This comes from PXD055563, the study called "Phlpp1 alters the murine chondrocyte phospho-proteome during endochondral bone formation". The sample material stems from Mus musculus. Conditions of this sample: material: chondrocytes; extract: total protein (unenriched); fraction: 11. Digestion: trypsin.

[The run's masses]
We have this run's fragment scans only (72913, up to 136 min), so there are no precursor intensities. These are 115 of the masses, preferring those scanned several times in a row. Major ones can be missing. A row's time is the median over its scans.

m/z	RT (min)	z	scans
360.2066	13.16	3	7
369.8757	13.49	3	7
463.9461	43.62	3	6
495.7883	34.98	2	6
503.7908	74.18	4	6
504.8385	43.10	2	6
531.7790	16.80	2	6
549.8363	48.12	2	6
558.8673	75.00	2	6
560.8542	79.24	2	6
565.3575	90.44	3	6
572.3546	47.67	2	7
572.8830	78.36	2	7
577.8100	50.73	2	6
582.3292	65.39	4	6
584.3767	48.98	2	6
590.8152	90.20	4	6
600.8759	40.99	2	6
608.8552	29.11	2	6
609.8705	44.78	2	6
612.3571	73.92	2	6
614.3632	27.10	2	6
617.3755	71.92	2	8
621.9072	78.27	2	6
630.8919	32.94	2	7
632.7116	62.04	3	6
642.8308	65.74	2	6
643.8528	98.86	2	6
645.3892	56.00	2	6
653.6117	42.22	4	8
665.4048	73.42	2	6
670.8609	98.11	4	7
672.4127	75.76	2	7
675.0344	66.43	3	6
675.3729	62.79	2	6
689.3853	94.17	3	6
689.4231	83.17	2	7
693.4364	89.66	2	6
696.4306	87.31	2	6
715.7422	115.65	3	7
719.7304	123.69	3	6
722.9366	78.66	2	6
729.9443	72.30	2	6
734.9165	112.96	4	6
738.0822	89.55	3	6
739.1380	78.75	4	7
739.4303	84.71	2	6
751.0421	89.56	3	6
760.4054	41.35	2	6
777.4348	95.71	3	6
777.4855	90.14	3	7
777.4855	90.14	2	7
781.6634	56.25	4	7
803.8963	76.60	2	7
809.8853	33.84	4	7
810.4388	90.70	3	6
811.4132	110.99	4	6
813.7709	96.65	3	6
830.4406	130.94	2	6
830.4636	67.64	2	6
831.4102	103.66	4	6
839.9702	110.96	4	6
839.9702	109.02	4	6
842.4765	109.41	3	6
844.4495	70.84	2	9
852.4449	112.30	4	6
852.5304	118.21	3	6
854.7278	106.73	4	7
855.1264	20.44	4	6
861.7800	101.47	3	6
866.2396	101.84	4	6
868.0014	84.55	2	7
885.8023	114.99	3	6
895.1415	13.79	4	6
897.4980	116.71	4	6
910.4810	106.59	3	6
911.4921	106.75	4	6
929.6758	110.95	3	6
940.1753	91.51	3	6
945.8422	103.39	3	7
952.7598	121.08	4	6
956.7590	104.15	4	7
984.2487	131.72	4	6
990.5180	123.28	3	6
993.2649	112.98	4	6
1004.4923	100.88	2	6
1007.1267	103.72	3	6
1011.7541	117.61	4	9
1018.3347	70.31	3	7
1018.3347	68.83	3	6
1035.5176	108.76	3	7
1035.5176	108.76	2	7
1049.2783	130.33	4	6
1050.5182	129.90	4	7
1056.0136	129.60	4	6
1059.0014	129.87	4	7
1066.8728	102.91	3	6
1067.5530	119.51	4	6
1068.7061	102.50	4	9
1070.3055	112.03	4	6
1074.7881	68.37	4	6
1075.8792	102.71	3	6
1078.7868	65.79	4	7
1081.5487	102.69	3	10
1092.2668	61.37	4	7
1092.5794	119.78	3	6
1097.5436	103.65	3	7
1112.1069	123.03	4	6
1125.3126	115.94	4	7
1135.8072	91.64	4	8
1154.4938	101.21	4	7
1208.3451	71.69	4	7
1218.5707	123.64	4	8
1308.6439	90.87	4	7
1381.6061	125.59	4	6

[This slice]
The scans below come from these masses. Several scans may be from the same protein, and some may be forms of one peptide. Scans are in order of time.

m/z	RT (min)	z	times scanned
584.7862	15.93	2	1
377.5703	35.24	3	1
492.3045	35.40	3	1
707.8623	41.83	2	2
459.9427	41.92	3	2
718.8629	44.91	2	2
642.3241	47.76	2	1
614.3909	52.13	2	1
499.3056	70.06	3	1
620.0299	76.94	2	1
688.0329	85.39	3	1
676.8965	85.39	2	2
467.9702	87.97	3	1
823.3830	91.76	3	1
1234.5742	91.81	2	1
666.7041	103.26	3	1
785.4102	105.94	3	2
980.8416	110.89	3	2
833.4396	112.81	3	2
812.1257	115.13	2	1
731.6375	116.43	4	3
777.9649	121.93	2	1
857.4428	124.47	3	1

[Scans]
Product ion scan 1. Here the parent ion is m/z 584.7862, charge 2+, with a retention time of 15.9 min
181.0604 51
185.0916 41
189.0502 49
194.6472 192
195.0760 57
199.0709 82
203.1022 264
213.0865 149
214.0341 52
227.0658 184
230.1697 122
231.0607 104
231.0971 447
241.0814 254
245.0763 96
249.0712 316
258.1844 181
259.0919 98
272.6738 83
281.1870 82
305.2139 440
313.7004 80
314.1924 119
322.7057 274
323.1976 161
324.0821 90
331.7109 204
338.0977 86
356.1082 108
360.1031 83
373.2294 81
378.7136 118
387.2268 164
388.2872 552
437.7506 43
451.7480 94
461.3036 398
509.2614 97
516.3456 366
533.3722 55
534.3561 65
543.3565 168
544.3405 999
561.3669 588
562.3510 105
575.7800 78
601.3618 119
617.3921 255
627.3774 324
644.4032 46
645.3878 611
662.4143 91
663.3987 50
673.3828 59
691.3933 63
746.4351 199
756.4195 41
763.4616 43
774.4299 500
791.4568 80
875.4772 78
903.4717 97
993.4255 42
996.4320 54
Likeliest peptide: QK(+304.21)TEEDD
Certainty: 0.95
From: Prothymosin alpha (Ptma, P26350)
Peak identities: y2 at 249.0712, b2 at 561.3669, b3 at 662.4143, b4 at 791.4568, y2-H2O at 231.0607, y3-H2O at 360.1031, b2-H2O at 543.3565, b2-NH3 at 544.3405, b3-H2O at 644.4032, b3-NH3 at 645.3878, b4-NH3 at 774.4299, b4-H2O^2 at 387.2268, b5-NH3 at 903.4717, b5-H2O^2 at 451.7480, b6-H2O^2 at 509.2614, a2 at 533.3722, a4 at 763.4616, parent-H2O^2 at 575.7800, internal K(+304.21)TE at 663.3987, cleaved tag at 305.2139

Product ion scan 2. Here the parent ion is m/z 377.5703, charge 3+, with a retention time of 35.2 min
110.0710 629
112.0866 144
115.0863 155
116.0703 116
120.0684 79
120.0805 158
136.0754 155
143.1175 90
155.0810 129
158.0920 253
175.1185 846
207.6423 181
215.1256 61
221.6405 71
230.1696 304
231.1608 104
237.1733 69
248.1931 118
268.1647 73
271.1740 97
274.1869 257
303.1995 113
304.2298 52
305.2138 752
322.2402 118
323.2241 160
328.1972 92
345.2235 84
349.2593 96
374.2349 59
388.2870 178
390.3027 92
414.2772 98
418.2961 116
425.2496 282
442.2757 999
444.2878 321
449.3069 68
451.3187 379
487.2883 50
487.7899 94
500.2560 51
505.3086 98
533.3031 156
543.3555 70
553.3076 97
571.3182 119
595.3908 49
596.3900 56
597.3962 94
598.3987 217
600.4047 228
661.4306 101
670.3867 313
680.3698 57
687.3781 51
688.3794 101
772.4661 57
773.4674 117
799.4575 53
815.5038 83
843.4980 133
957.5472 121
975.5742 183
Likeliest peptide: (+304.21)-RVEPGLR
Certainty: 0.99
From: SH3 domain-binding protein 2 (Sh3bp2, Q06649)
Peak identities: y1 at 175.1185, y3 at 345.2235, y4 at 442.2757, y4^2 at 221.6405, y5 at 571.3182, y6 at 670.3867, b1^2 at 231.1608, b5 at 843.4980, y1-NH3 at 158.0920, y2-NH3 at 271.1740, y3-NH3 at 328.1972, y4-NH3 at 425.2496, y5-H2O at 553.3076, b2-NH3 at 543.3555, a3 at 661.4306, a5 at 815.5038, internal PGL at 268.1647, immonium R-NH3 at 112.0866, cleaved tag at 305.2138

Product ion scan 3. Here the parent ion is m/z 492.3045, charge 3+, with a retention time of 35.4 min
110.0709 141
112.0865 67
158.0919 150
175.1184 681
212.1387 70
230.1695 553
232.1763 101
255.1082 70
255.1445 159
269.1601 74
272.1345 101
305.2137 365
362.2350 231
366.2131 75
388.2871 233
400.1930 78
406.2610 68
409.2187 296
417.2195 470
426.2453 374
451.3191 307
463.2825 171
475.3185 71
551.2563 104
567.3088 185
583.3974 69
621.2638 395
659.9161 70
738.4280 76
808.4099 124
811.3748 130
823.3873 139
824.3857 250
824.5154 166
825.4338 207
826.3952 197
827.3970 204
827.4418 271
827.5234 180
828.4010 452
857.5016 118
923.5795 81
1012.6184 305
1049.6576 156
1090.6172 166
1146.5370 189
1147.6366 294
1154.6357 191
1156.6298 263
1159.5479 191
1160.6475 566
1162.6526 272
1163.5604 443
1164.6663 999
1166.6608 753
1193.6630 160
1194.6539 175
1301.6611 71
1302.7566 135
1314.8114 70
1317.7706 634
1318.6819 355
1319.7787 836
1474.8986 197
Likeliest peptide: (+304.21)-GTPGK(+304.21)PGPR
Certainty: 0.98
From: Collagen alpha-1(V) chain (Col5a1, O88207)
Peak identities: y1 at 175.1184, y4 at 426.2453, y7 at 1012.6184, b1 at 362.2350, b2 at 463.2825, b5 at 1049.6576, y1-NH3 at 158.0919, y2-NH3 at 255.1445, y4-NH3 at 409.2187, parent at 1474.8986, immonium R-NH3 at 112.0865, cleaved tag at 305.2137

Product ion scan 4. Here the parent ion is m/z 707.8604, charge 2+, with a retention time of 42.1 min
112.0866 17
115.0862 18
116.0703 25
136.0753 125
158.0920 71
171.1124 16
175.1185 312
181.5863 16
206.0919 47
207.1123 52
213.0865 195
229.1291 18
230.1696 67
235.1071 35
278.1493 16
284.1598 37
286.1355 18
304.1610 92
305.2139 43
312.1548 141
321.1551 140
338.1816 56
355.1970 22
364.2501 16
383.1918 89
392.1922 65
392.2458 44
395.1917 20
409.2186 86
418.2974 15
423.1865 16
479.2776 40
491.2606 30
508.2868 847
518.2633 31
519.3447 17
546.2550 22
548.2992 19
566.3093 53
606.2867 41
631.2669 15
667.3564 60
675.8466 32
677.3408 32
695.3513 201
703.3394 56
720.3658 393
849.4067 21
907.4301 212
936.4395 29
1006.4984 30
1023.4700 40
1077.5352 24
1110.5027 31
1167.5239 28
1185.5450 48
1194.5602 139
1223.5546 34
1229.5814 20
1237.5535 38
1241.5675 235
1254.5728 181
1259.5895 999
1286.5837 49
Likeliest peptide: (+304.21)-SSSEPDVAYR
Certainty: 0.99
From: Collagen alpha-1(V) chain (Col5a1, O88207)
Peak identities: y1 at 175.1185, y2 at 338.1816, y3 at 409.2186, y4 at 508.2868, y6 at 720.3658, y7 at 849.4067, y8 at 936.4395, y9 at 1023.4700, b1 at 392.2458, b2 at 479.2776, b3 at 566.3093, b4 at 695.3513, b6 at 907.4301, b7 at 1006.4984, b8 at 1077.5352, y1-NH3 at 158.0920, y2-NH3 at 321.1551, y3-NH3 at 392.1922, y4-NH3 at 491.2606, y5-NH3 at 606.2867, y6-NH3 at 703.3394, b3-H2O at 548.2992, b4-H2O at 677.3408, a1 at 364.2501, a4 at 667.3564, internal VA at 171.1124, internal AY-CO at 207.1123, internal PD at 213.0865, internal AY at 235.1071, internal PDV at 312.1548, internal PDVA at 383.1918, internal PDVAY at 546.2550, immonium R-NH3 at 112.0866, immonium Y at 136.0753, cleaved tag at 305.2139

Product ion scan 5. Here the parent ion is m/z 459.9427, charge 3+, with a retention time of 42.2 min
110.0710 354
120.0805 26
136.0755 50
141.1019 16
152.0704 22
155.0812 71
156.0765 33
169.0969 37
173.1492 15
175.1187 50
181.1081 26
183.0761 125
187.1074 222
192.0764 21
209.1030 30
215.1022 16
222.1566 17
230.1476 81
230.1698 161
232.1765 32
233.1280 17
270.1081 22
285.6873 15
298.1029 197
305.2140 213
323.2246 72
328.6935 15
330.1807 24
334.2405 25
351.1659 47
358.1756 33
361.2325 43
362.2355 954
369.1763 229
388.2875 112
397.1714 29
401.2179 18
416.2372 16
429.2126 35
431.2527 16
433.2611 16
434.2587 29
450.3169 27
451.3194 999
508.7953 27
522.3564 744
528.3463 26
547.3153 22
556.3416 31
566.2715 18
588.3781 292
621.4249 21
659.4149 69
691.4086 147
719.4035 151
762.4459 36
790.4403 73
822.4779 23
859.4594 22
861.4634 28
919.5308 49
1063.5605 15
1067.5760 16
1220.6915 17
Likeliest peptide: (+304.21)-GPPYAHK(+304.21)
Certainty: 0.99
From: Dolichyl-diphosphooligosaccharide--protein glycosyltransferase subunit MAGT1 (Magt1, Q9CQY5) (or a close relative)
Peak identities: y1 at 451.3194, y2 at 588.3781, y3 at 659.4149, y4 at 822.4779, y5 at 919.5308, y6^2 at 508.7953, b1 at 362.2355, b3 at 556.3416, b4 at 719.4035, b5 at 790.4403, a1 at 334.2405, a3 at 528.3463, a4 at 691.4086, a5 at 762.4459, internal AH-CO at 181.1081, internal AH at 209.1030, internal PPY at 358.1756, internal PPYA at 429.2126, internal PPYAH at 566.2715, immonium H at 110.0710, immonium Y at 136.0755, cleaved tag at 305.2140

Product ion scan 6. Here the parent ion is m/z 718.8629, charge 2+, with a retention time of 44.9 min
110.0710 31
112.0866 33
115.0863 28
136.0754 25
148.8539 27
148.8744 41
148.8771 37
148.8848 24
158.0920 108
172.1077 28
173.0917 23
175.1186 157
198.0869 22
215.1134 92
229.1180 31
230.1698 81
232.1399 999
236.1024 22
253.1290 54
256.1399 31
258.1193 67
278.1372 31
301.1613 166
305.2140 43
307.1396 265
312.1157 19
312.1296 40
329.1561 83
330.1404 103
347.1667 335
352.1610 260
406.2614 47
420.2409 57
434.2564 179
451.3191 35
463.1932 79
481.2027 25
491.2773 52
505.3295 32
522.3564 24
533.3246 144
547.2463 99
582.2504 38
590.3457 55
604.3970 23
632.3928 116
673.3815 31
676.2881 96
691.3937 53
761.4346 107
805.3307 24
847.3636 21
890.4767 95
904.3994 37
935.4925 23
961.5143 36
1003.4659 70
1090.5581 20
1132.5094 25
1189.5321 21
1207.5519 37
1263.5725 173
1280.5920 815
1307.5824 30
Likeliest peptide: (+304.21)-EVVEEAEN(+0.98)GR
Certainty: 0.99
From: Prothymosin alpha (Ptma, P26350)
Peak identities: y1 at 175.1186, y2 at 232.1399, y3 at 347.1667, y5 at 547.2463, y6 at 676.2881, y7 at 805.3307, y8 at 904.3994, y9 at 1003.4659, b1 at 434.2564, b2 at 533.3246, b3 at 632.3928, b4 at 761.4346, b5 at 890.4767, b6 at 961.5143, b7 at 1090.5581, y1-NH3 at 158.0920, y2-NH3 at 215.1134, y3-H2O at 329.1561, y3-NH3 at 330.1404, a1 at 406.2614, a2 at 505.3295, a3 at 604.3970, internal VE at 229.1180, immonium R-NH3 at 112.0866, cleaved tag at 305.2140

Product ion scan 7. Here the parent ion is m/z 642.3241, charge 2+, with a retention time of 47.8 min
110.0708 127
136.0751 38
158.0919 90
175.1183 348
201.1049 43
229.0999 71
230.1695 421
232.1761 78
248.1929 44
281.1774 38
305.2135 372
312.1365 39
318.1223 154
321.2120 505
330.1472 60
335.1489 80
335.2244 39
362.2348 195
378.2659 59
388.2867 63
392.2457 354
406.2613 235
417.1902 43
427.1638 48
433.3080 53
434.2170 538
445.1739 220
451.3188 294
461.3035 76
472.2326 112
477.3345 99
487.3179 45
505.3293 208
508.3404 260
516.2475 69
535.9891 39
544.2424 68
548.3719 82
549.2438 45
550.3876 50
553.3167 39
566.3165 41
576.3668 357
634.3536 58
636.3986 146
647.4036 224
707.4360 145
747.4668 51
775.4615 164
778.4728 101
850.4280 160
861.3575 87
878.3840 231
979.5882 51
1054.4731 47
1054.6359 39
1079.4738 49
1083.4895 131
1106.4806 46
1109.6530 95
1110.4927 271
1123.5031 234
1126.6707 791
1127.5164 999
Likeliest peptide: (+304.21)-TPMTDVC(+57.02)R
Certainty: 0.99
From: Laminin subunit beta-1 (Lamb1, P02469)
Peak identities: y1 at 175.1183, y2 at 335.1489, y3 at 434.2170, y4 at 549.2438, y7 at 878.3840, b1 at 406.2613, b3 at 634.3536, b5 at 850.4280, y1-NH3 at 158.0919, y2-NH3 at 318.1223, y3-NH3 at 417.1902, y7-NH3 at 861.3575, a1 at 378.2659, internal PMT-H2O at 312.1365, internal PMT at 330.1472, internal PMTD at 445.1739, internal PMTDV at 544.2424, cleaved tag at 305.2135

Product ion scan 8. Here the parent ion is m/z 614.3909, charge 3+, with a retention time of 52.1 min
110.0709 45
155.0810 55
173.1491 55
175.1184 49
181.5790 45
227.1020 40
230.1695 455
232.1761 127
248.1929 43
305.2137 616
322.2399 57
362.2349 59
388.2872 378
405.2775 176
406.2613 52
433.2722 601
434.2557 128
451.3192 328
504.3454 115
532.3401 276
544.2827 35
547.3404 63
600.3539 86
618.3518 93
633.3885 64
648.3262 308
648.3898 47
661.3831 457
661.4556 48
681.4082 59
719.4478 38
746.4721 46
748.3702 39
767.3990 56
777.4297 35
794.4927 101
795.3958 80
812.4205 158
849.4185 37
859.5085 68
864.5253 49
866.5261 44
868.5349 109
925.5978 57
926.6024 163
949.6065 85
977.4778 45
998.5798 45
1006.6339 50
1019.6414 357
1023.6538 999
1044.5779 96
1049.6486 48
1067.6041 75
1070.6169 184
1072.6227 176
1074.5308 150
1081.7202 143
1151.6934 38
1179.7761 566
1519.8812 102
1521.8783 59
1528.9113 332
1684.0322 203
Likeliest peptide: unknown

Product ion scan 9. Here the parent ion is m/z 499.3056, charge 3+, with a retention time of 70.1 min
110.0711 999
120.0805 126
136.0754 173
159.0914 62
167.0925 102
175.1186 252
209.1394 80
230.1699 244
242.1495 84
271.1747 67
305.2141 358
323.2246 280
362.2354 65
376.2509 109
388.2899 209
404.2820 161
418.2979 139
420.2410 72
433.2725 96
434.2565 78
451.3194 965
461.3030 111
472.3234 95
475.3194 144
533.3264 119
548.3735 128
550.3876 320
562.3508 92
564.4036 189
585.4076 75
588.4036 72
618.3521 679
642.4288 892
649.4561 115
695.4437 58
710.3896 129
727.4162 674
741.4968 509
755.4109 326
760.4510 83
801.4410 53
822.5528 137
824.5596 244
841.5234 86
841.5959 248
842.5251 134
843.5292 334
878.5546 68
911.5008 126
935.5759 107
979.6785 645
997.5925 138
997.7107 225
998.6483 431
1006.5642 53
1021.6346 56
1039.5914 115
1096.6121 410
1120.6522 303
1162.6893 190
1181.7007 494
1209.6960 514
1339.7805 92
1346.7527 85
Likeliest peptide: (+304.21)-AGQGHVGLALLR
Certainty: 0.99
From: Iron-sulfur cluster assembly factor IBA57, mitochondrial (Iba57, Q8CAK1)
Peak identities: y1 at 175.1186, y4 at 472.3234, y5 at 585.4076, y6 at 642.4288, y7 at 741.4968, y8 at 878.5546, y9 at 935.5759, y11 at 1120.6522, b1 at 376.2509, b2 at 433.2725, b4 at 618.3521, b5 at 755.4109, b7 at 911.5008, y2-NH3 at 271.1747, b8-H2O at 1006.5642, a5 at 727.4162, internal GLA at 242.1495, immonium H at 110.0711, cleaved tag at 305.2141

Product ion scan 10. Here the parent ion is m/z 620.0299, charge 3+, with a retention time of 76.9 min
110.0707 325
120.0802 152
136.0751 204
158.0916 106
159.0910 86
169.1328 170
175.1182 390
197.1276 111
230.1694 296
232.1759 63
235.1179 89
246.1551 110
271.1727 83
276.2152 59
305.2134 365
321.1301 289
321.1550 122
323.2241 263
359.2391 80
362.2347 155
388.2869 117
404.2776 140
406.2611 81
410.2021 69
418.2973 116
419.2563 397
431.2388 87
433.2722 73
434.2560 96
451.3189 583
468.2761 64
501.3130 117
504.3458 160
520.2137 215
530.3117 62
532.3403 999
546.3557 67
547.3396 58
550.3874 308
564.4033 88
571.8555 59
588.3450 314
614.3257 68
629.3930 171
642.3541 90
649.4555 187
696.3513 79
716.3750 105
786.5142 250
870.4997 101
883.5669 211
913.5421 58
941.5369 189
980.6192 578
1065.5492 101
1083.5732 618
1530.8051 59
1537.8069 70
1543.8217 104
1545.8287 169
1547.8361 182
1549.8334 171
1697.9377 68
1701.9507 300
Likeliest peptide: (+304.21)-YLEK(+304.21)PMEIAR
Certainty: 0.90
From: Signal transducer and activator of transcription 3 (Stat3, P42227)
Peak identities: y1 at 175.1182, y2 at 246.1551, y3 at 359.2391, y6 at 716.3750, b1 at 468.2761, b4^2 at 571.8555, y1-NH3 at 158.0916, immonium Y at 136.0751, cleaved tag at 305.2134
Likely also present: (+304.21)-NLPPSGAVPVTGTPPHVVK(+304.21) [z=4] - y1 at 451.3189, b2 at 532.3403, y2 at 550.3874, b3 at 629.3930, y3 at 649.4555, y4 at 786.5142, b6 at 870.4997, y5 at 883.5669, b7 at 941.5369, y6 at 980.6192

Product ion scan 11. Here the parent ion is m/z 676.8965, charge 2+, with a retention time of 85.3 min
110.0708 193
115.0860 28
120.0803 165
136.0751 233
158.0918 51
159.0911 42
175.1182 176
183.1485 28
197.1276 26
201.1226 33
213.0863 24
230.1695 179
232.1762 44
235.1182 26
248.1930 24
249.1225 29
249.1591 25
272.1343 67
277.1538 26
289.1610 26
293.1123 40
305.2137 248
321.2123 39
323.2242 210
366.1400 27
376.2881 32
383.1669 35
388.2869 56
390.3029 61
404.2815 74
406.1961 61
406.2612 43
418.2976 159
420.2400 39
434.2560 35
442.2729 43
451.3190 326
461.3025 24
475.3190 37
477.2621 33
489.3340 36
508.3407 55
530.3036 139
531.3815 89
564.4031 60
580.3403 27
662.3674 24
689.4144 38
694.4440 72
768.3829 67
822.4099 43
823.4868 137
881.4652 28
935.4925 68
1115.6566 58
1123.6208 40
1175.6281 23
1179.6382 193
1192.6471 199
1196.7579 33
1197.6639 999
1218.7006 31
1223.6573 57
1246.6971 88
Likeliest peptide: (+304.21)-LLYEIQNR
Certainty: 0.99
From: OTU domain-containing protein 4 (Otud4, B2RRE7)
Peak identities: y1 at 175.1182, y2 at 289.1610, y4 at 530.3036, y6 at 822.4099, y7 at 935.4925, b1 at 418.2976, b2 at 531.3815, b3 at 694.4440, b4 at 823.4868, y1-NH3 at 158.0918, y2-NH3 at 272.1343, a1 at 390.3029, internal LYE at 406.1961, immonium Y at 136.0751, cleaved tag at 305.2137

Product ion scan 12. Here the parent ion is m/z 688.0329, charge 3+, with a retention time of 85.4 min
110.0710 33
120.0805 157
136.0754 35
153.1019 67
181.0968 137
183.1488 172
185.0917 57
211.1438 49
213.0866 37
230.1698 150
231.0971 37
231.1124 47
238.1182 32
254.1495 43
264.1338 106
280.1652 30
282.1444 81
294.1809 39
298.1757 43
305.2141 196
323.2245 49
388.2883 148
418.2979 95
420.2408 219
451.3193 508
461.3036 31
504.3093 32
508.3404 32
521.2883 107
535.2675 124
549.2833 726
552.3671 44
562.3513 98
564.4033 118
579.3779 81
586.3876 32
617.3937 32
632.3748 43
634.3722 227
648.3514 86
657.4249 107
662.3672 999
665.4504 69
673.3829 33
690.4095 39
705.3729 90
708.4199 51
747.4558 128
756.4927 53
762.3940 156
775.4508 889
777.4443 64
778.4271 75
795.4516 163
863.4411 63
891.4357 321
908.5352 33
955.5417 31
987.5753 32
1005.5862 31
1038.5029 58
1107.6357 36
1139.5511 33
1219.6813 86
Likeliest peptide: (+304.21)-DDLGGEFTEETIK(+304.21)
Certainty: 0.99
From: Collagen alpha-1(V) chain (Col5a1, O88207)
Peak identities: y1 at 451.3193, y2 at 564.4033, y3 at 665.4504, b1 at 420.2408, b2 at 535.2675, b3 at 648.3514, b4 at 705.3729, b5 at 762.3940, b6 at 891.4357, b7 at 1038.5029, b8 at 1139.5511, a6 at 863.4411, immonium F at 120.0805, cleaved tag at 305.2141

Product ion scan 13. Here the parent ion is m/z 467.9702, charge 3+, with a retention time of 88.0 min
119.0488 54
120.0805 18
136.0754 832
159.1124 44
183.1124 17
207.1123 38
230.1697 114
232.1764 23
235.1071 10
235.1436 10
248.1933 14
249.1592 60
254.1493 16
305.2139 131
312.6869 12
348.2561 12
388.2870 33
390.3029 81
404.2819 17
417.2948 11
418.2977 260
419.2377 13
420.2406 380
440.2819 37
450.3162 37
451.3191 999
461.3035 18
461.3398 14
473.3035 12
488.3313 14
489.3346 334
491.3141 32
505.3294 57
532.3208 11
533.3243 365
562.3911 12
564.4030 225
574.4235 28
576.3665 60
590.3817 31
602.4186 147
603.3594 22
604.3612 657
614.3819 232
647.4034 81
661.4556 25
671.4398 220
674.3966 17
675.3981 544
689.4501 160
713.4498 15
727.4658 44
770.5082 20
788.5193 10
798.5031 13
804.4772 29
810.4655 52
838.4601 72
Likeliest peptide: (+304.21)-IALSVYK(+304.21)
Certainty: 0.99
From: Collagen alpha-1(V) chain (Col5a1, O88207)
Peak identities: y1 at 451.3191, y2 at 614.3819, y3 at 713.4498, b1 at 418.2977, b2 at 489.3346, b3 at 602.4186, b4 at 689.4501, b5 at 788.5193, b4-H2O at 671.4398, b5-H2O at 770.5082, a1 at 390.3029, a2 at 461.3398, a3 at 574.4235, a4 at 661.4556, immonium Y at 136.0754, cleaved tag at 305.2139
Likely also present: (+304.21)-DIAAYIK(+304.21) [z=3] - b2 at 533.3243, y2 at 564.4030, b3 at 604.3612, b4 at 675.3981, y3 at 727.4658, y4 at 798.5031, b5 at 838.4601

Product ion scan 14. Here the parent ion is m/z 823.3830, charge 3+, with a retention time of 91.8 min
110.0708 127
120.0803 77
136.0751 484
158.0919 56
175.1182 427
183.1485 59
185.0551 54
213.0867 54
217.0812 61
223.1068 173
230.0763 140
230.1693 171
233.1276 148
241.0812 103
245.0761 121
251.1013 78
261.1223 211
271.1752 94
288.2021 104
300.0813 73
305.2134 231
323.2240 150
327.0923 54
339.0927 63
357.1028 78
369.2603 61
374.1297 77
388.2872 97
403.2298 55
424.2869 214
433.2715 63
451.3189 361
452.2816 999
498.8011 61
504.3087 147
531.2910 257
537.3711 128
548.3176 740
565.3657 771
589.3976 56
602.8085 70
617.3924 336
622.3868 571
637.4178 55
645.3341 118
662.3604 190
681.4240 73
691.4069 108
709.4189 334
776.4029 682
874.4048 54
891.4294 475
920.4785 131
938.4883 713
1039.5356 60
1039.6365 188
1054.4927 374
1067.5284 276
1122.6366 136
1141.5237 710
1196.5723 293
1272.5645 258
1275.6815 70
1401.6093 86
Likeliest peptide: (+304.21)-FLGSNDEEMSYDNNPYIR
Certainty: 0.99
From: Collagen alpha-1(V) chain (Col5a1, O88207)
Peak identities: y1 at 175.1182, y2 at 288.2021, y4 at 548.3176, y5 at 662.3604, y6 at 776.4029, y7 at 891.4294, y8 at 1054.4927, y9 at 1141.5237, y10 at 1272.5645, y11 at 1401.6093, b1 at 452.2816, b2 at 565.3657, b3 at 622.3868, b4 at 709.4189, b6 at 938.4883, b7 at 1067.5284, b8 at 1196.5723, y1-NH3 at 158.0919, y2-NH3 at 271.1752, y4-NH3 at 531.2910, y5-NH3 at 645.3341, y7-NH3 at 874.4048, b4-H2O at 691.4069, b6-H2O at 920.4785, a1 at 424.2869, a2 at 537.3711, a4 at 681.4240, a7 at 1039.5356, internal DE-CO at 217.0812, internal SY-CO at 223.1068, internal ND at 230.0763, internal PY-CO at 233.1276, internal DE at 245.0761, internal SY at 251.1013, internal PY at 261.1223, internal GSND at 374.1297, immonium F at 120.0803, immonium Y at 136.0751, cleaved tag at 305.2134

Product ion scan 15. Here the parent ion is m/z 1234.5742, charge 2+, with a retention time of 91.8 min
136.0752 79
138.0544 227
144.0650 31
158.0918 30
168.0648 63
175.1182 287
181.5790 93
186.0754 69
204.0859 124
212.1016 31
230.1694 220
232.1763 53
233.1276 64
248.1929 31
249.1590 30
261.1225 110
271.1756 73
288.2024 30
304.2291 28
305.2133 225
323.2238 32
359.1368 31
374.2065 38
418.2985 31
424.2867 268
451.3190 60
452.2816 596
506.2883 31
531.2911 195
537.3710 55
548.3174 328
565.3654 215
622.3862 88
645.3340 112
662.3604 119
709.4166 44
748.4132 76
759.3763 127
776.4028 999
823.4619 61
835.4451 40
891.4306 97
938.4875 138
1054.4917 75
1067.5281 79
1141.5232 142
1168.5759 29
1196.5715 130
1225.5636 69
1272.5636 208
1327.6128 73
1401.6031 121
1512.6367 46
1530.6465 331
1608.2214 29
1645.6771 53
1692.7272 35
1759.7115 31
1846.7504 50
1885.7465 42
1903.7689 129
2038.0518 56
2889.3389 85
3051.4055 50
The same neutral mass as scan 14, at another charge and at about the same time. The peaks in common include scan 14's y4, y5, y6, y7, y8, y9, y10 and y11.
Likeliest peptide: (+304.21)-FLGSNDEEMSYDNNPYIR
Certainty: 0.99
From: Collagen alpha-1(V) chain (Col5a1, O88207)
Peak identities: y1 at 175.1182, y2 at 288.2024, y4 at 548.3174, y5 at 662.3604, y6 at 776.4028, y7 at 891.4306, y8 at 1054.4917, y9 at 1141.5232, y10 at 1272.5636, y11 at 1401.6031, y12 at 1530.6465, y13 at 1645.6771, y14 at 1759.7115, y15 at 1846.7504, y16 at 1903.7689, b1 at 452.2816, b2 at 565.3654, b3 at 622.3862, b4 at 709.4166, b5 at 823.4619, b6 at 938.4875, b7 at 1067.5281, b8 at 1196.5715, b9 at 1327.6128, b12 at 1692.7272, y1-NH3 at 158.0918, y2-NH3 at 271.1756, y4-NH3 at 531.2911, y5-NH3 at 645.3340, y6-NH3 at 759.3763, y12-H2O at 1512.6367, y16-H2O at 1885.7465, a1 at 424.2867, a2 at 537.3710, a8 at 1168.5759, parent-H2O^2 at 1225.5636, internal NP at 212.1016, internal PY-CO at 233.1276, internal PY at 261.1225, internal PYI at 374.2065, immonium Y at 136.0752, cleaved tag at 305.2133

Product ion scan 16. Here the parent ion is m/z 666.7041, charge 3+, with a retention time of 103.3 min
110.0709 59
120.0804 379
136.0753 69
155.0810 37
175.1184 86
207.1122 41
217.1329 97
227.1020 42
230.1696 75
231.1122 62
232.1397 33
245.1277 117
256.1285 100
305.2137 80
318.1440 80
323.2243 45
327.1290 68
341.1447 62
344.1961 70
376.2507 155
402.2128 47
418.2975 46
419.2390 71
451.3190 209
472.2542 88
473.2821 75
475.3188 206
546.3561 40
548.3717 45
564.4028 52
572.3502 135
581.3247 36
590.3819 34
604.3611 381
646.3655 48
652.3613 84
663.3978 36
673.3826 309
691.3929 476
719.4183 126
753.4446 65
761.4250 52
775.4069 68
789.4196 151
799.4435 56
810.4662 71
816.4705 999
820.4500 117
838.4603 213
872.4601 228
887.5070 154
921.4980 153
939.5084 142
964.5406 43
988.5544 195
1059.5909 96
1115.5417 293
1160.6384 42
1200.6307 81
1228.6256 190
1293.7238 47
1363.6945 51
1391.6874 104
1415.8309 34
Likeliest peptide: (+304.21)-AVESFTATAPFVQIGR
Certainty: 0.99
From: Transmembrane protein 43 (Tmem43, Q9DBS1)
Peak identities: y1 at 175.1184, y2 at 232.1397, y4 at 473.2821, y5 at 572.3502, y6 at 719.4183, y7 at 816.4705, y8 at 887.5070, y9 at 988.5544, y10 at 1059.5909, y11 at 1160.6384, b1 at 376.2507, b2 at 475.3188, b3 at 604.3611, b4 at 691.3929, b5 at 838.4603, b6 at 939.5084, y7-NH3 at 799.4435, b4-H2O at 673.3826, b5-H2O at 820.4500, b6-H2O at 921.4980, a4 at 663.3978, a5 at 810.4662, internal PF-CO at 217.1329, internal PF at 245.1277, internal PFV at 344.1961, internal PFVQ at 472.2542, immonium F at 120.0804, cleaved tag at 305.2137

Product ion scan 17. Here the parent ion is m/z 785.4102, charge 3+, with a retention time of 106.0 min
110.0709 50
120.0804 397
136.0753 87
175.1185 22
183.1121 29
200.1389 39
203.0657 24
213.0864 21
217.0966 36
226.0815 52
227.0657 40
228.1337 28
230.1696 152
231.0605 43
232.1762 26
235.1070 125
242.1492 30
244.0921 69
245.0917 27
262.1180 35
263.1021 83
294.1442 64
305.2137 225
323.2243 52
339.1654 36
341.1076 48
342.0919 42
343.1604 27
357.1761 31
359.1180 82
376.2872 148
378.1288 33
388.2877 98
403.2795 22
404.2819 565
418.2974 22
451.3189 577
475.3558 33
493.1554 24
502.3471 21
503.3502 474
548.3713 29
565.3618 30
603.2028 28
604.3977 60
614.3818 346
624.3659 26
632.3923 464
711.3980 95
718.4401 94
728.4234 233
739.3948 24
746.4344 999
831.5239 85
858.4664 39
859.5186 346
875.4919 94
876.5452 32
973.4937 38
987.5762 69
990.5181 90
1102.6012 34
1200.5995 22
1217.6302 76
Likeliest peptide: (+304.21)-VVENLQDDFDFNYK(+304.21)
Certainty: 0.99
From: Signal transducer and activator of transcription 3 (Stat3, P42227)
Peak identities: y1 at 451.3189, y2 at 614.3818, y3 at 728.4234, y4 at 875.4919, y5 at 990.5181, b1 at 404.2819, b2 at 503.3502, b3 at 632.3923, b4 at 746.4344, b5 at 859.5186, b6 at 987.5762, b7 at 1102.6012, b8 at 1217.6302, y3-NH3 at 711.3980, y4-NH3 at 858.4664, y5-NH3 at 973.4937, b8-NH3 at 1200.5995, a1 at 376.2872, a2 at 475.3558, a3 at 604.3977, a4 at 718.4401, a5 at 831.5239, internal NL-CO at 200.1389, internal DD-CO at 203.0657, internal EN-H2O at 226.0815, internal NL at 228.1337, internal DD at 231.0605, internal DF-CO at 235.1070, internal LQ at 242.1492, internal EN at 244.0921, internal FN at 262.1180, internal DF at 263.1021, internal ENL-H2O at 339.1654, internal VEN at 343.1604, internal ENL at 357.1761, internal QDD at 359.1180, internal DDF at 378.1288, internal DDFD at 493.1554, immonium F at 120.0804, immonium Y at 136.0753, cleaved tag at 305.2137

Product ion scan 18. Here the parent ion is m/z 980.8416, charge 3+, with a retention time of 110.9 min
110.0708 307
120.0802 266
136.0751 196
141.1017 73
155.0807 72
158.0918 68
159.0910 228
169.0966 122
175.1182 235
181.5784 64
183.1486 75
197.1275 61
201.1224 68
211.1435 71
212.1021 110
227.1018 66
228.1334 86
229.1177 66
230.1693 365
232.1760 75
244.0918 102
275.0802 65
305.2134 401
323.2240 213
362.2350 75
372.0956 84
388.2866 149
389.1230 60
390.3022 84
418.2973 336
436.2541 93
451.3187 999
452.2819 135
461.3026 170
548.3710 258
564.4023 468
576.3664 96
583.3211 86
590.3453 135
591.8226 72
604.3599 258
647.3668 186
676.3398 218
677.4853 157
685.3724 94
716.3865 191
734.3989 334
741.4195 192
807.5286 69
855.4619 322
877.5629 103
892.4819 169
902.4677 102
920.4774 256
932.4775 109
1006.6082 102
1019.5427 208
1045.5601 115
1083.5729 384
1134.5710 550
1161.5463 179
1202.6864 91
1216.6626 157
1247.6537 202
Likeliest peptide: (+304.21)-GVEGSWVDIC(+57.02)NNPAMEAEILK(+304.21)
Certainty: 0.99
From: Long-chain-fatty-acid--CoA ligase 4 (Acsl4, Q9QUJ7)
Peak identities: y1 at 451.3187, y2 at 564.4023, y3 at 677.4853, y5 at 877.5629, y6 at 1006.6082, b1 at 362.2350, b2 at 461.3026, b3 at 590.3453, b4 at 647.3668, b5 at 734.3989, b6 at 920.4774, b7 at 1019.5427, b8 at 1134.5710, b9 at 1247.6537, b5-H2O at 716.3865, b6-H2O at 902.4677, a6 at 892.4819, internal C(+57.02)NN at 389.1230, immonium W at 159.0910, cleaved tag at 305.2134

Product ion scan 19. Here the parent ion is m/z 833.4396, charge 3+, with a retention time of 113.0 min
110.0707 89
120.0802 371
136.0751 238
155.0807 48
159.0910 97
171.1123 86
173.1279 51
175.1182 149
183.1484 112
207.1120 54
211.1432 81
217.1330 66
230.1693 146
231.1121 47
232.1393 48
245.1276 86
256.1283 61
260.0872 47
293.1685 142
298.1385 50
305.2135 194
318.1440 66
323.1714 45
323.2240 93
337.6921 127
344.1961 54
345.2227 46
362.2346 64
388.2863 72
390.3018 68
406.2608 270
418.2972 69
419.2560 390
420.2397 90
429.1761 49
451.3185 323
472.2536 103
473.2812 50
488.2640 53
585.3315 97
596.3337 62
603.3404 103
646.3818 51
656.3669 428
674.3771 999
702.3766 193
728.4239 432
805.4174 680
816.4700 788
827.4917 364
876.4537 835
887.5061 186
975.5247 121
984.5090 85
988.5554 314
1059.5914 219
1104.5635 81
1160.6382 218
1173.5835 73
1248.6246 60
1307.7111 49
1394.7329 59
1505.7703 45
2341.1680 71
Compared with scan 16, this peptide measures about 500.21 Da heavier. The peaks in common include that scan's y1, y2, y4, y7, y8, y9, y10 and y11. Moved by the same mass: that scan's b1 to 876.4537 (b6 here), b2 to 975.5247 (b7 here), b3 to 1104.5635 (b8 here).
Likeliest peptide: (+304.21)-NPSAMAVESFTATAPFVQIGR
Certainty: 0.99
From: Transmembrane protein 43 (Tmem43, Q9DBS1)
Peak identities: y1 at 175.1182, y2 at 232.1393, y3 at 345.2227, y4 at 473.2812, y7 at 816.4700, y8 at 887.5061, y9 at 988.5554, y10 at 1059.5914, y11 at 1160.6382, y12 at 1307.7111, y13 at 1394.7329, b1 at 419.2560, b3 at 603.3404, b4 at 674.3771, b5 at 805.4174, b6 at 876.4537, b7 at 975.5247, b8 at 1104.5635, y14-H2O at 1505.7703, b3-H2O at 585.3315, b4-H2O at 656.3669, b9-H2O at 1173.5835, a4 at 646.3818, internal AV at 171.1123, internal PF-CO at 217.1330, internal PF at 245.1276, internal PSA at 256.1283, internal PFV at 344.1961, internal PFVQ at 472.2536, immonium F at 120.0802, cleaved tag at 305.2135

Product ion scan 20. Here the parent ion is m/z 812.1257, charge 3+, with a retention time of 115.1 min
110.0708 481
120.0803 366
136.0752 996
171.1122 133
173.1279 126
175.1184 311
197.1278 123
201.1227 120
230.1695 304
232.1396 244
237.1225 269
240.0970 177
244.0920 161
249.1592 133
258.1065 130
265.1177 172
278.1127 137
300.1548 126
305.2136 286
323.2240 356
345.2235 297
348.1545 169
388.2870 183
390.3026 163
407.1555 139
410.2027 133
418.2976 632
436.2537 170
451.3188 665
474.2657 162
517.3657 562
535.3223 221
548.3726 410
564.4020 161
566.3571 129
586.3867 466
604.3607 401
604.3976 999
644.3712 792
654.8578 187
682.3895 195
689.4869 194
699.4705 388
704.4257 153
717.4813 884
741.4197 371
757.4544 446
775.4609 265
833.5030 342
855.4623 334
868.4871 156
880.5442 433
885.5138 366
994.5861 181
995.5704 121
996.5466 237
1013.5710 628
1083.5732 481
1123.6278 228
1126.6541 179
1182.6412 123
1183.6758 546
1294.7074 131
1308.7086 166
Likeliest peptide: (+304.21)-LVSIYNEQGIQQLGLELGR
Certainty: 0.99
From: Collagen alpha-1(V) chain (Col5a1, O88207)
Peak identities: y1 at 175.1184, y2 at 232.1396, y3 at 345.2235, y4 at 474.2657, y6 at 644.3712, y7 at 757.4544, y8 at 885.5138, y9 at 1013.5710, y10 at 1126.6541, y11 at 1183.6758, b1 at 418.2976, b2 at 517.3657, b3 at 604.3976, b4 at 717.4813, b5 at 880.5442, b6 at 994.5861, b7 at 1123.6278, b9 at 1308.7086, y8-NH3 at 868.4871, y9-NH3 at 996.5466, y12-NH3 at 1294.7074, b3-H2O at 586.3867, b4-H2O at 699.4705, a1 at 390.3026, a4 at 689.4869, internal GI at 171.1122, internal SI-CO at 173.1279, internal SI at 201.1227, internal EQ-H2O at 240.0970, internal NE at 244.0920, internal EQ at 258.1065, internal YN at 278.1127, internal GLE at 300.1548, internal YNE at 407.1555, immonium Y at 136.0752, cleaved tag at 305.2136

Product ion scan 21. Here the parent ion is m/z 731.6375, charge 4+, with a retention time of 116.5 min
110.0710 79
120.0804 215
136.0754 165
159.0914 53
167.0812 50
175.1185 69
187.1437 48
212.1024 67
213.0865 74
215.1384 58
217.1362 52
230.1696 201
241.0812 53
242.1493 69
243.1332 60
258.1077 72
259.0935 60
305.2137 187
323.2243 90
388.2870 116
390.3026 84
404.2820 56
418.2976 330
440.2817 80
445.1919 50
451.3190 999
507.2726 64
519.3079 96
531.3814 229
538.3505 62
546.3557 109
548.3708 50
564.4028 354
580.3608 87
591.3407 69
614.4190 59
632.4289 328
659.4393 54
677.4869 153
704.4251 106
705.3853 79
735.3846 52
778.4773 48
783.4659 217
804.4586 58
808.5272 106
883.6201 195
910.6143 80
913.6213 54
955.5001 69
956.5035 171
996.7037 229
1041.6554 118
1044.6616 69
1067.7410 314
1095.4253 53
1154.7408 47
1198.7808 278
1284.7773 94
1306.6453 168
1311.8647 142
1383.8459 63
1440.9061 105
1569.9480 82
Likeliest peptide: unknown

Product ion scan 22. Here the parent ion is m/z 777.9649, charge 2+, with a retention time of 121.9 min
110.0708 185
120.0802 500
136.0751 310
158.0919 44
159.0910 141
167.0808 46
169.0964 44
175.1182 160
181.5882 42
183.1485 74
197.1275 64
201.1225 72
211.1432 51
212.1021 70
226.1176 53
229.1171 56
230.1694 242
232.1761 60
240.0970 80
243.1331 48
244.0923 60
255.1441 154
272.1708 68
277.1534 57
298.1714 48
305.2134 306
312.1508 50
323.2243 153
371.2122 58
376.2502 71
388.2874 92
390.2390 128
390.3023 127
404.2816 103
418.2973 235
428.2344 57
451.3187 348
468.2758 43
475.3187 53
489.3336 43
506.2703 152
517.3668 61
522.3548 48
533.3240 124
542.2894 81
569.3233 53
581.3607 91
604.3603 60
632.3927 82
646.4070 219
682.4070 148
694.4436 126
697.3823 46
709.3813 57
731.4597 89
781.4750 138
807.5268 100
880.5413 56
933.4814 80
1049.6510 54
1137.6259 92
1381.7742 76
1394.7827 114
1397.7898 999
Likeliest peptide: (+304.21)-IYLILEYAPR
Certainty: 0.99
From: Aurora kinase B (Aurkb, O70126)
Peak identities: y1 at 175.1182, y2 at 272.1708, y4 at 506.2703, y9 at 1137.6259, b1 at 418.2973, b2 at 581.3607, b3 at 694.4436, b4 at 807.5268, b6 at 1049.6510, y1-NH3 at 158.0919, y2-NH3 at 255.1441, a1 at 390.3023, internal YLI at 390.2390, immonium Y at 136.0751, cleaved tag at 305.2134

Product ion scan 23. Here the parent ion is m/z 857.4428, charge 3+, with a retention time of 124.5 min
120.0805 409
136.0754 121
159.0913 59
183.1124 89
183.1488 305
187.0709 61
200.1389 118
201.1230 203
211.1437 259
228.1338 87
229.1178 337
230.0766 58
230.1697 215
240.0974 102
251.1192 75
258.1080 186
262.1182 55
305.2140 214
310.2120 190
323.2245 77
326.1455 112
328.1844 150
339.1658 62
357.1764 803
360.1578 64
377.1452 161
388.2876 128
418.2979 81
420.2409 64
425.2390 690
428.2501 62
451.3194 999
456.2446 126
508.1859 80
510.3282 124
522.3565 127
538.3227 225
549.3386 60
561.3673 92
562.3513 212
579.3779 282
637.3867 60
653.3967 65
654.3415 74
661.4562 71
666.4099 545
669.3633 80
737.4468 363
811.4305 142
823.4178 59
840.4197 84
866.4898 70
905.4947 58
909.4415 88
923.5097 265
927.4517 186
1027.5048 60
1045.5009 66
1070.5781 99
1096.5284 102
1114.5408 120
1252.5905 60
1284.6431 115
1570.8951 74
Likeliest peptide: VEQVPIVDIMFNDFGEASQK(+304.21)
Certainty: 0.99
From: Collagen alpha-1(V) chain (Col5a1, O88207)
Peak identities: y1 at 451.3194, y2 at 579.3779, y3 at 666.4099, y4 at 737.4468, y5 at 866.4898, y6 at 923.5097, y7 at 1070.5781, b2 at 229.1178, b3 at 357.1764, b4 at 456.2446, y2-H2O at 561.3673, y2-NH3 at 562.3513, y5-NH3^2 at 425.2390, y6-H2O at 905.4947, b3-H2O at 339.1658, a2 at 201.1230, a4 at 428.2501, internal PI-CO at 183.1488, internal GE at 187.0709, internal QV-CO at 200.1389, internal PI at 211.1437, internal QV at 228.1338, internal ND at 230.0766, internal EQ-H2O at 240.0974, internal EQ at 258.1080, internal FN at 262.1182, internal VPI at 310.2120, internal IVD at 328.1844, internal DIM at 360.1578, internal FND at 377.1452, internal MFND at 508.1859, internal PIVDI at 538.3227, internal PIVDIM at 669.3633, immonium F at 120.0805, cleaved tag at 305.2140

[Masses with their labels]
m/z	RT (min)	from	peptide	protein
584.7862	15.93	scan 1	QK(+304.21)TEEDD	Ptma
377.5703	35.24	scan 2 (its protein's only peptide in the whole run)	(+304.21)-RVEPGLR	Sh3bp2 (rests on one peptide)
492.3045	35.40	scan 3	(+304.21)-GTPGK(+304.21)PGPR	Col5a1
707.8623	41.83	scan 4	(+304.21)-SSSEPDVAYR	Col5a1
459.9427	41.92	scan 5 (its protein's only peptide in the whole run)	(+304.21)-GPPYAHK(+304.21)	Magt1 (or a close relative) (rests on one peptide)
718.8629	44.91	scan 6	(+304.21)-EVVEEAEN(+0.98)GR	Ptma
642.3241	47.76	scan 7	(+304.21)-TPMTDVC(+57.02)R	Lamb1
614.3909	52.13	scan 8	no label	-
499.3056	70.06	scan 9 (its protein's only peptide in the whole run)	(+304.21)-AGQGHVGLALLR	Iba57 (rests on one peptide)
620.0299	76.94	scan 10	(+304.21)-YLEK(+304.21)PMEIAR	Stat3
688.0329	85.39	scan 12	(+304.21)-DDLGGEFTEETIK(+304.21)	Col5a1
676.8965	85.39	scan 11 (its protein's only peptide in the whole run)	(+304.21)-LLYEIQNR	Otud4 (rests on one peptide)
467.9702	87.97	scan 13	(+304.21)-IALSVYK(+304.21)	Col5a1
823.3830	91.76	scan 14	(+304.21)-FLGSNDEEMSYDNNPYIR	Col5a1
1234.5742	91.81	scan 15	(+304.21)-FLGSNDEEMSYDNNPYIR	Col5a1
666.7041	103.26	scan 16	(+304.21)-AVESFTATAPFVQIGR	Tmem43
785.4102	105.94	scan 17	(+304.21)-VVENLQDDFDFNYK(+304.21)	Stat3
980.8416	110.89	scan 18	(+304.21)-GVEGSWVDIC(+57.02)NNPAMEAEILK(+304.21)	Acsl4
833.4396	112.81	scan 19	(+304.21)-NPSAMAVESFTATAPFVQIGR	Tmem43
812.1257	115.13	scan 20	(+304.21)-LVSIYNEQGIQQLGLELGR	Col5a1
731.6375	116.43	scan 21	no label	-
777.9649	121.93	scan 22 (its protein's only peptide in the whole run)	(+304.21)-IYLILEYAPR	Aurkb (rests on one peptide)
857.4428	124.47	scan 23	VEQVPIVDIMFNDFGEASQK(+304.21)	Col5a1

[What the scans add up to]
- Scans 1 and 6: 2 peptides of Prothymosin alpha (Ptma, P26350). These scans cover residues 22-31 and 105-111 of its 111 residues.
- Scans 3, 4, 12, 13, 14, 15, 20 and 23: 7 peptides of Collagen alpha-1(V) chain (Col5a1, O88207). These scans cover residues 67-76, 116-134, 168-174, 394-406, 901-909, 1766-1783 and 1807-1826 of its 1838 residues.
- Scans 10 and 17: 2 peptides of Signal transducer and activator of transcription 3 (Stat3, P42227). These scans cover residues 94-103 and 164-177 of its 770 residues.
- Scans 16 and 19: 2 peptides of Transmembrane protein 43 (Tmem43, Q9DBS1). These scans cover residues 169-189 of its 400 residues.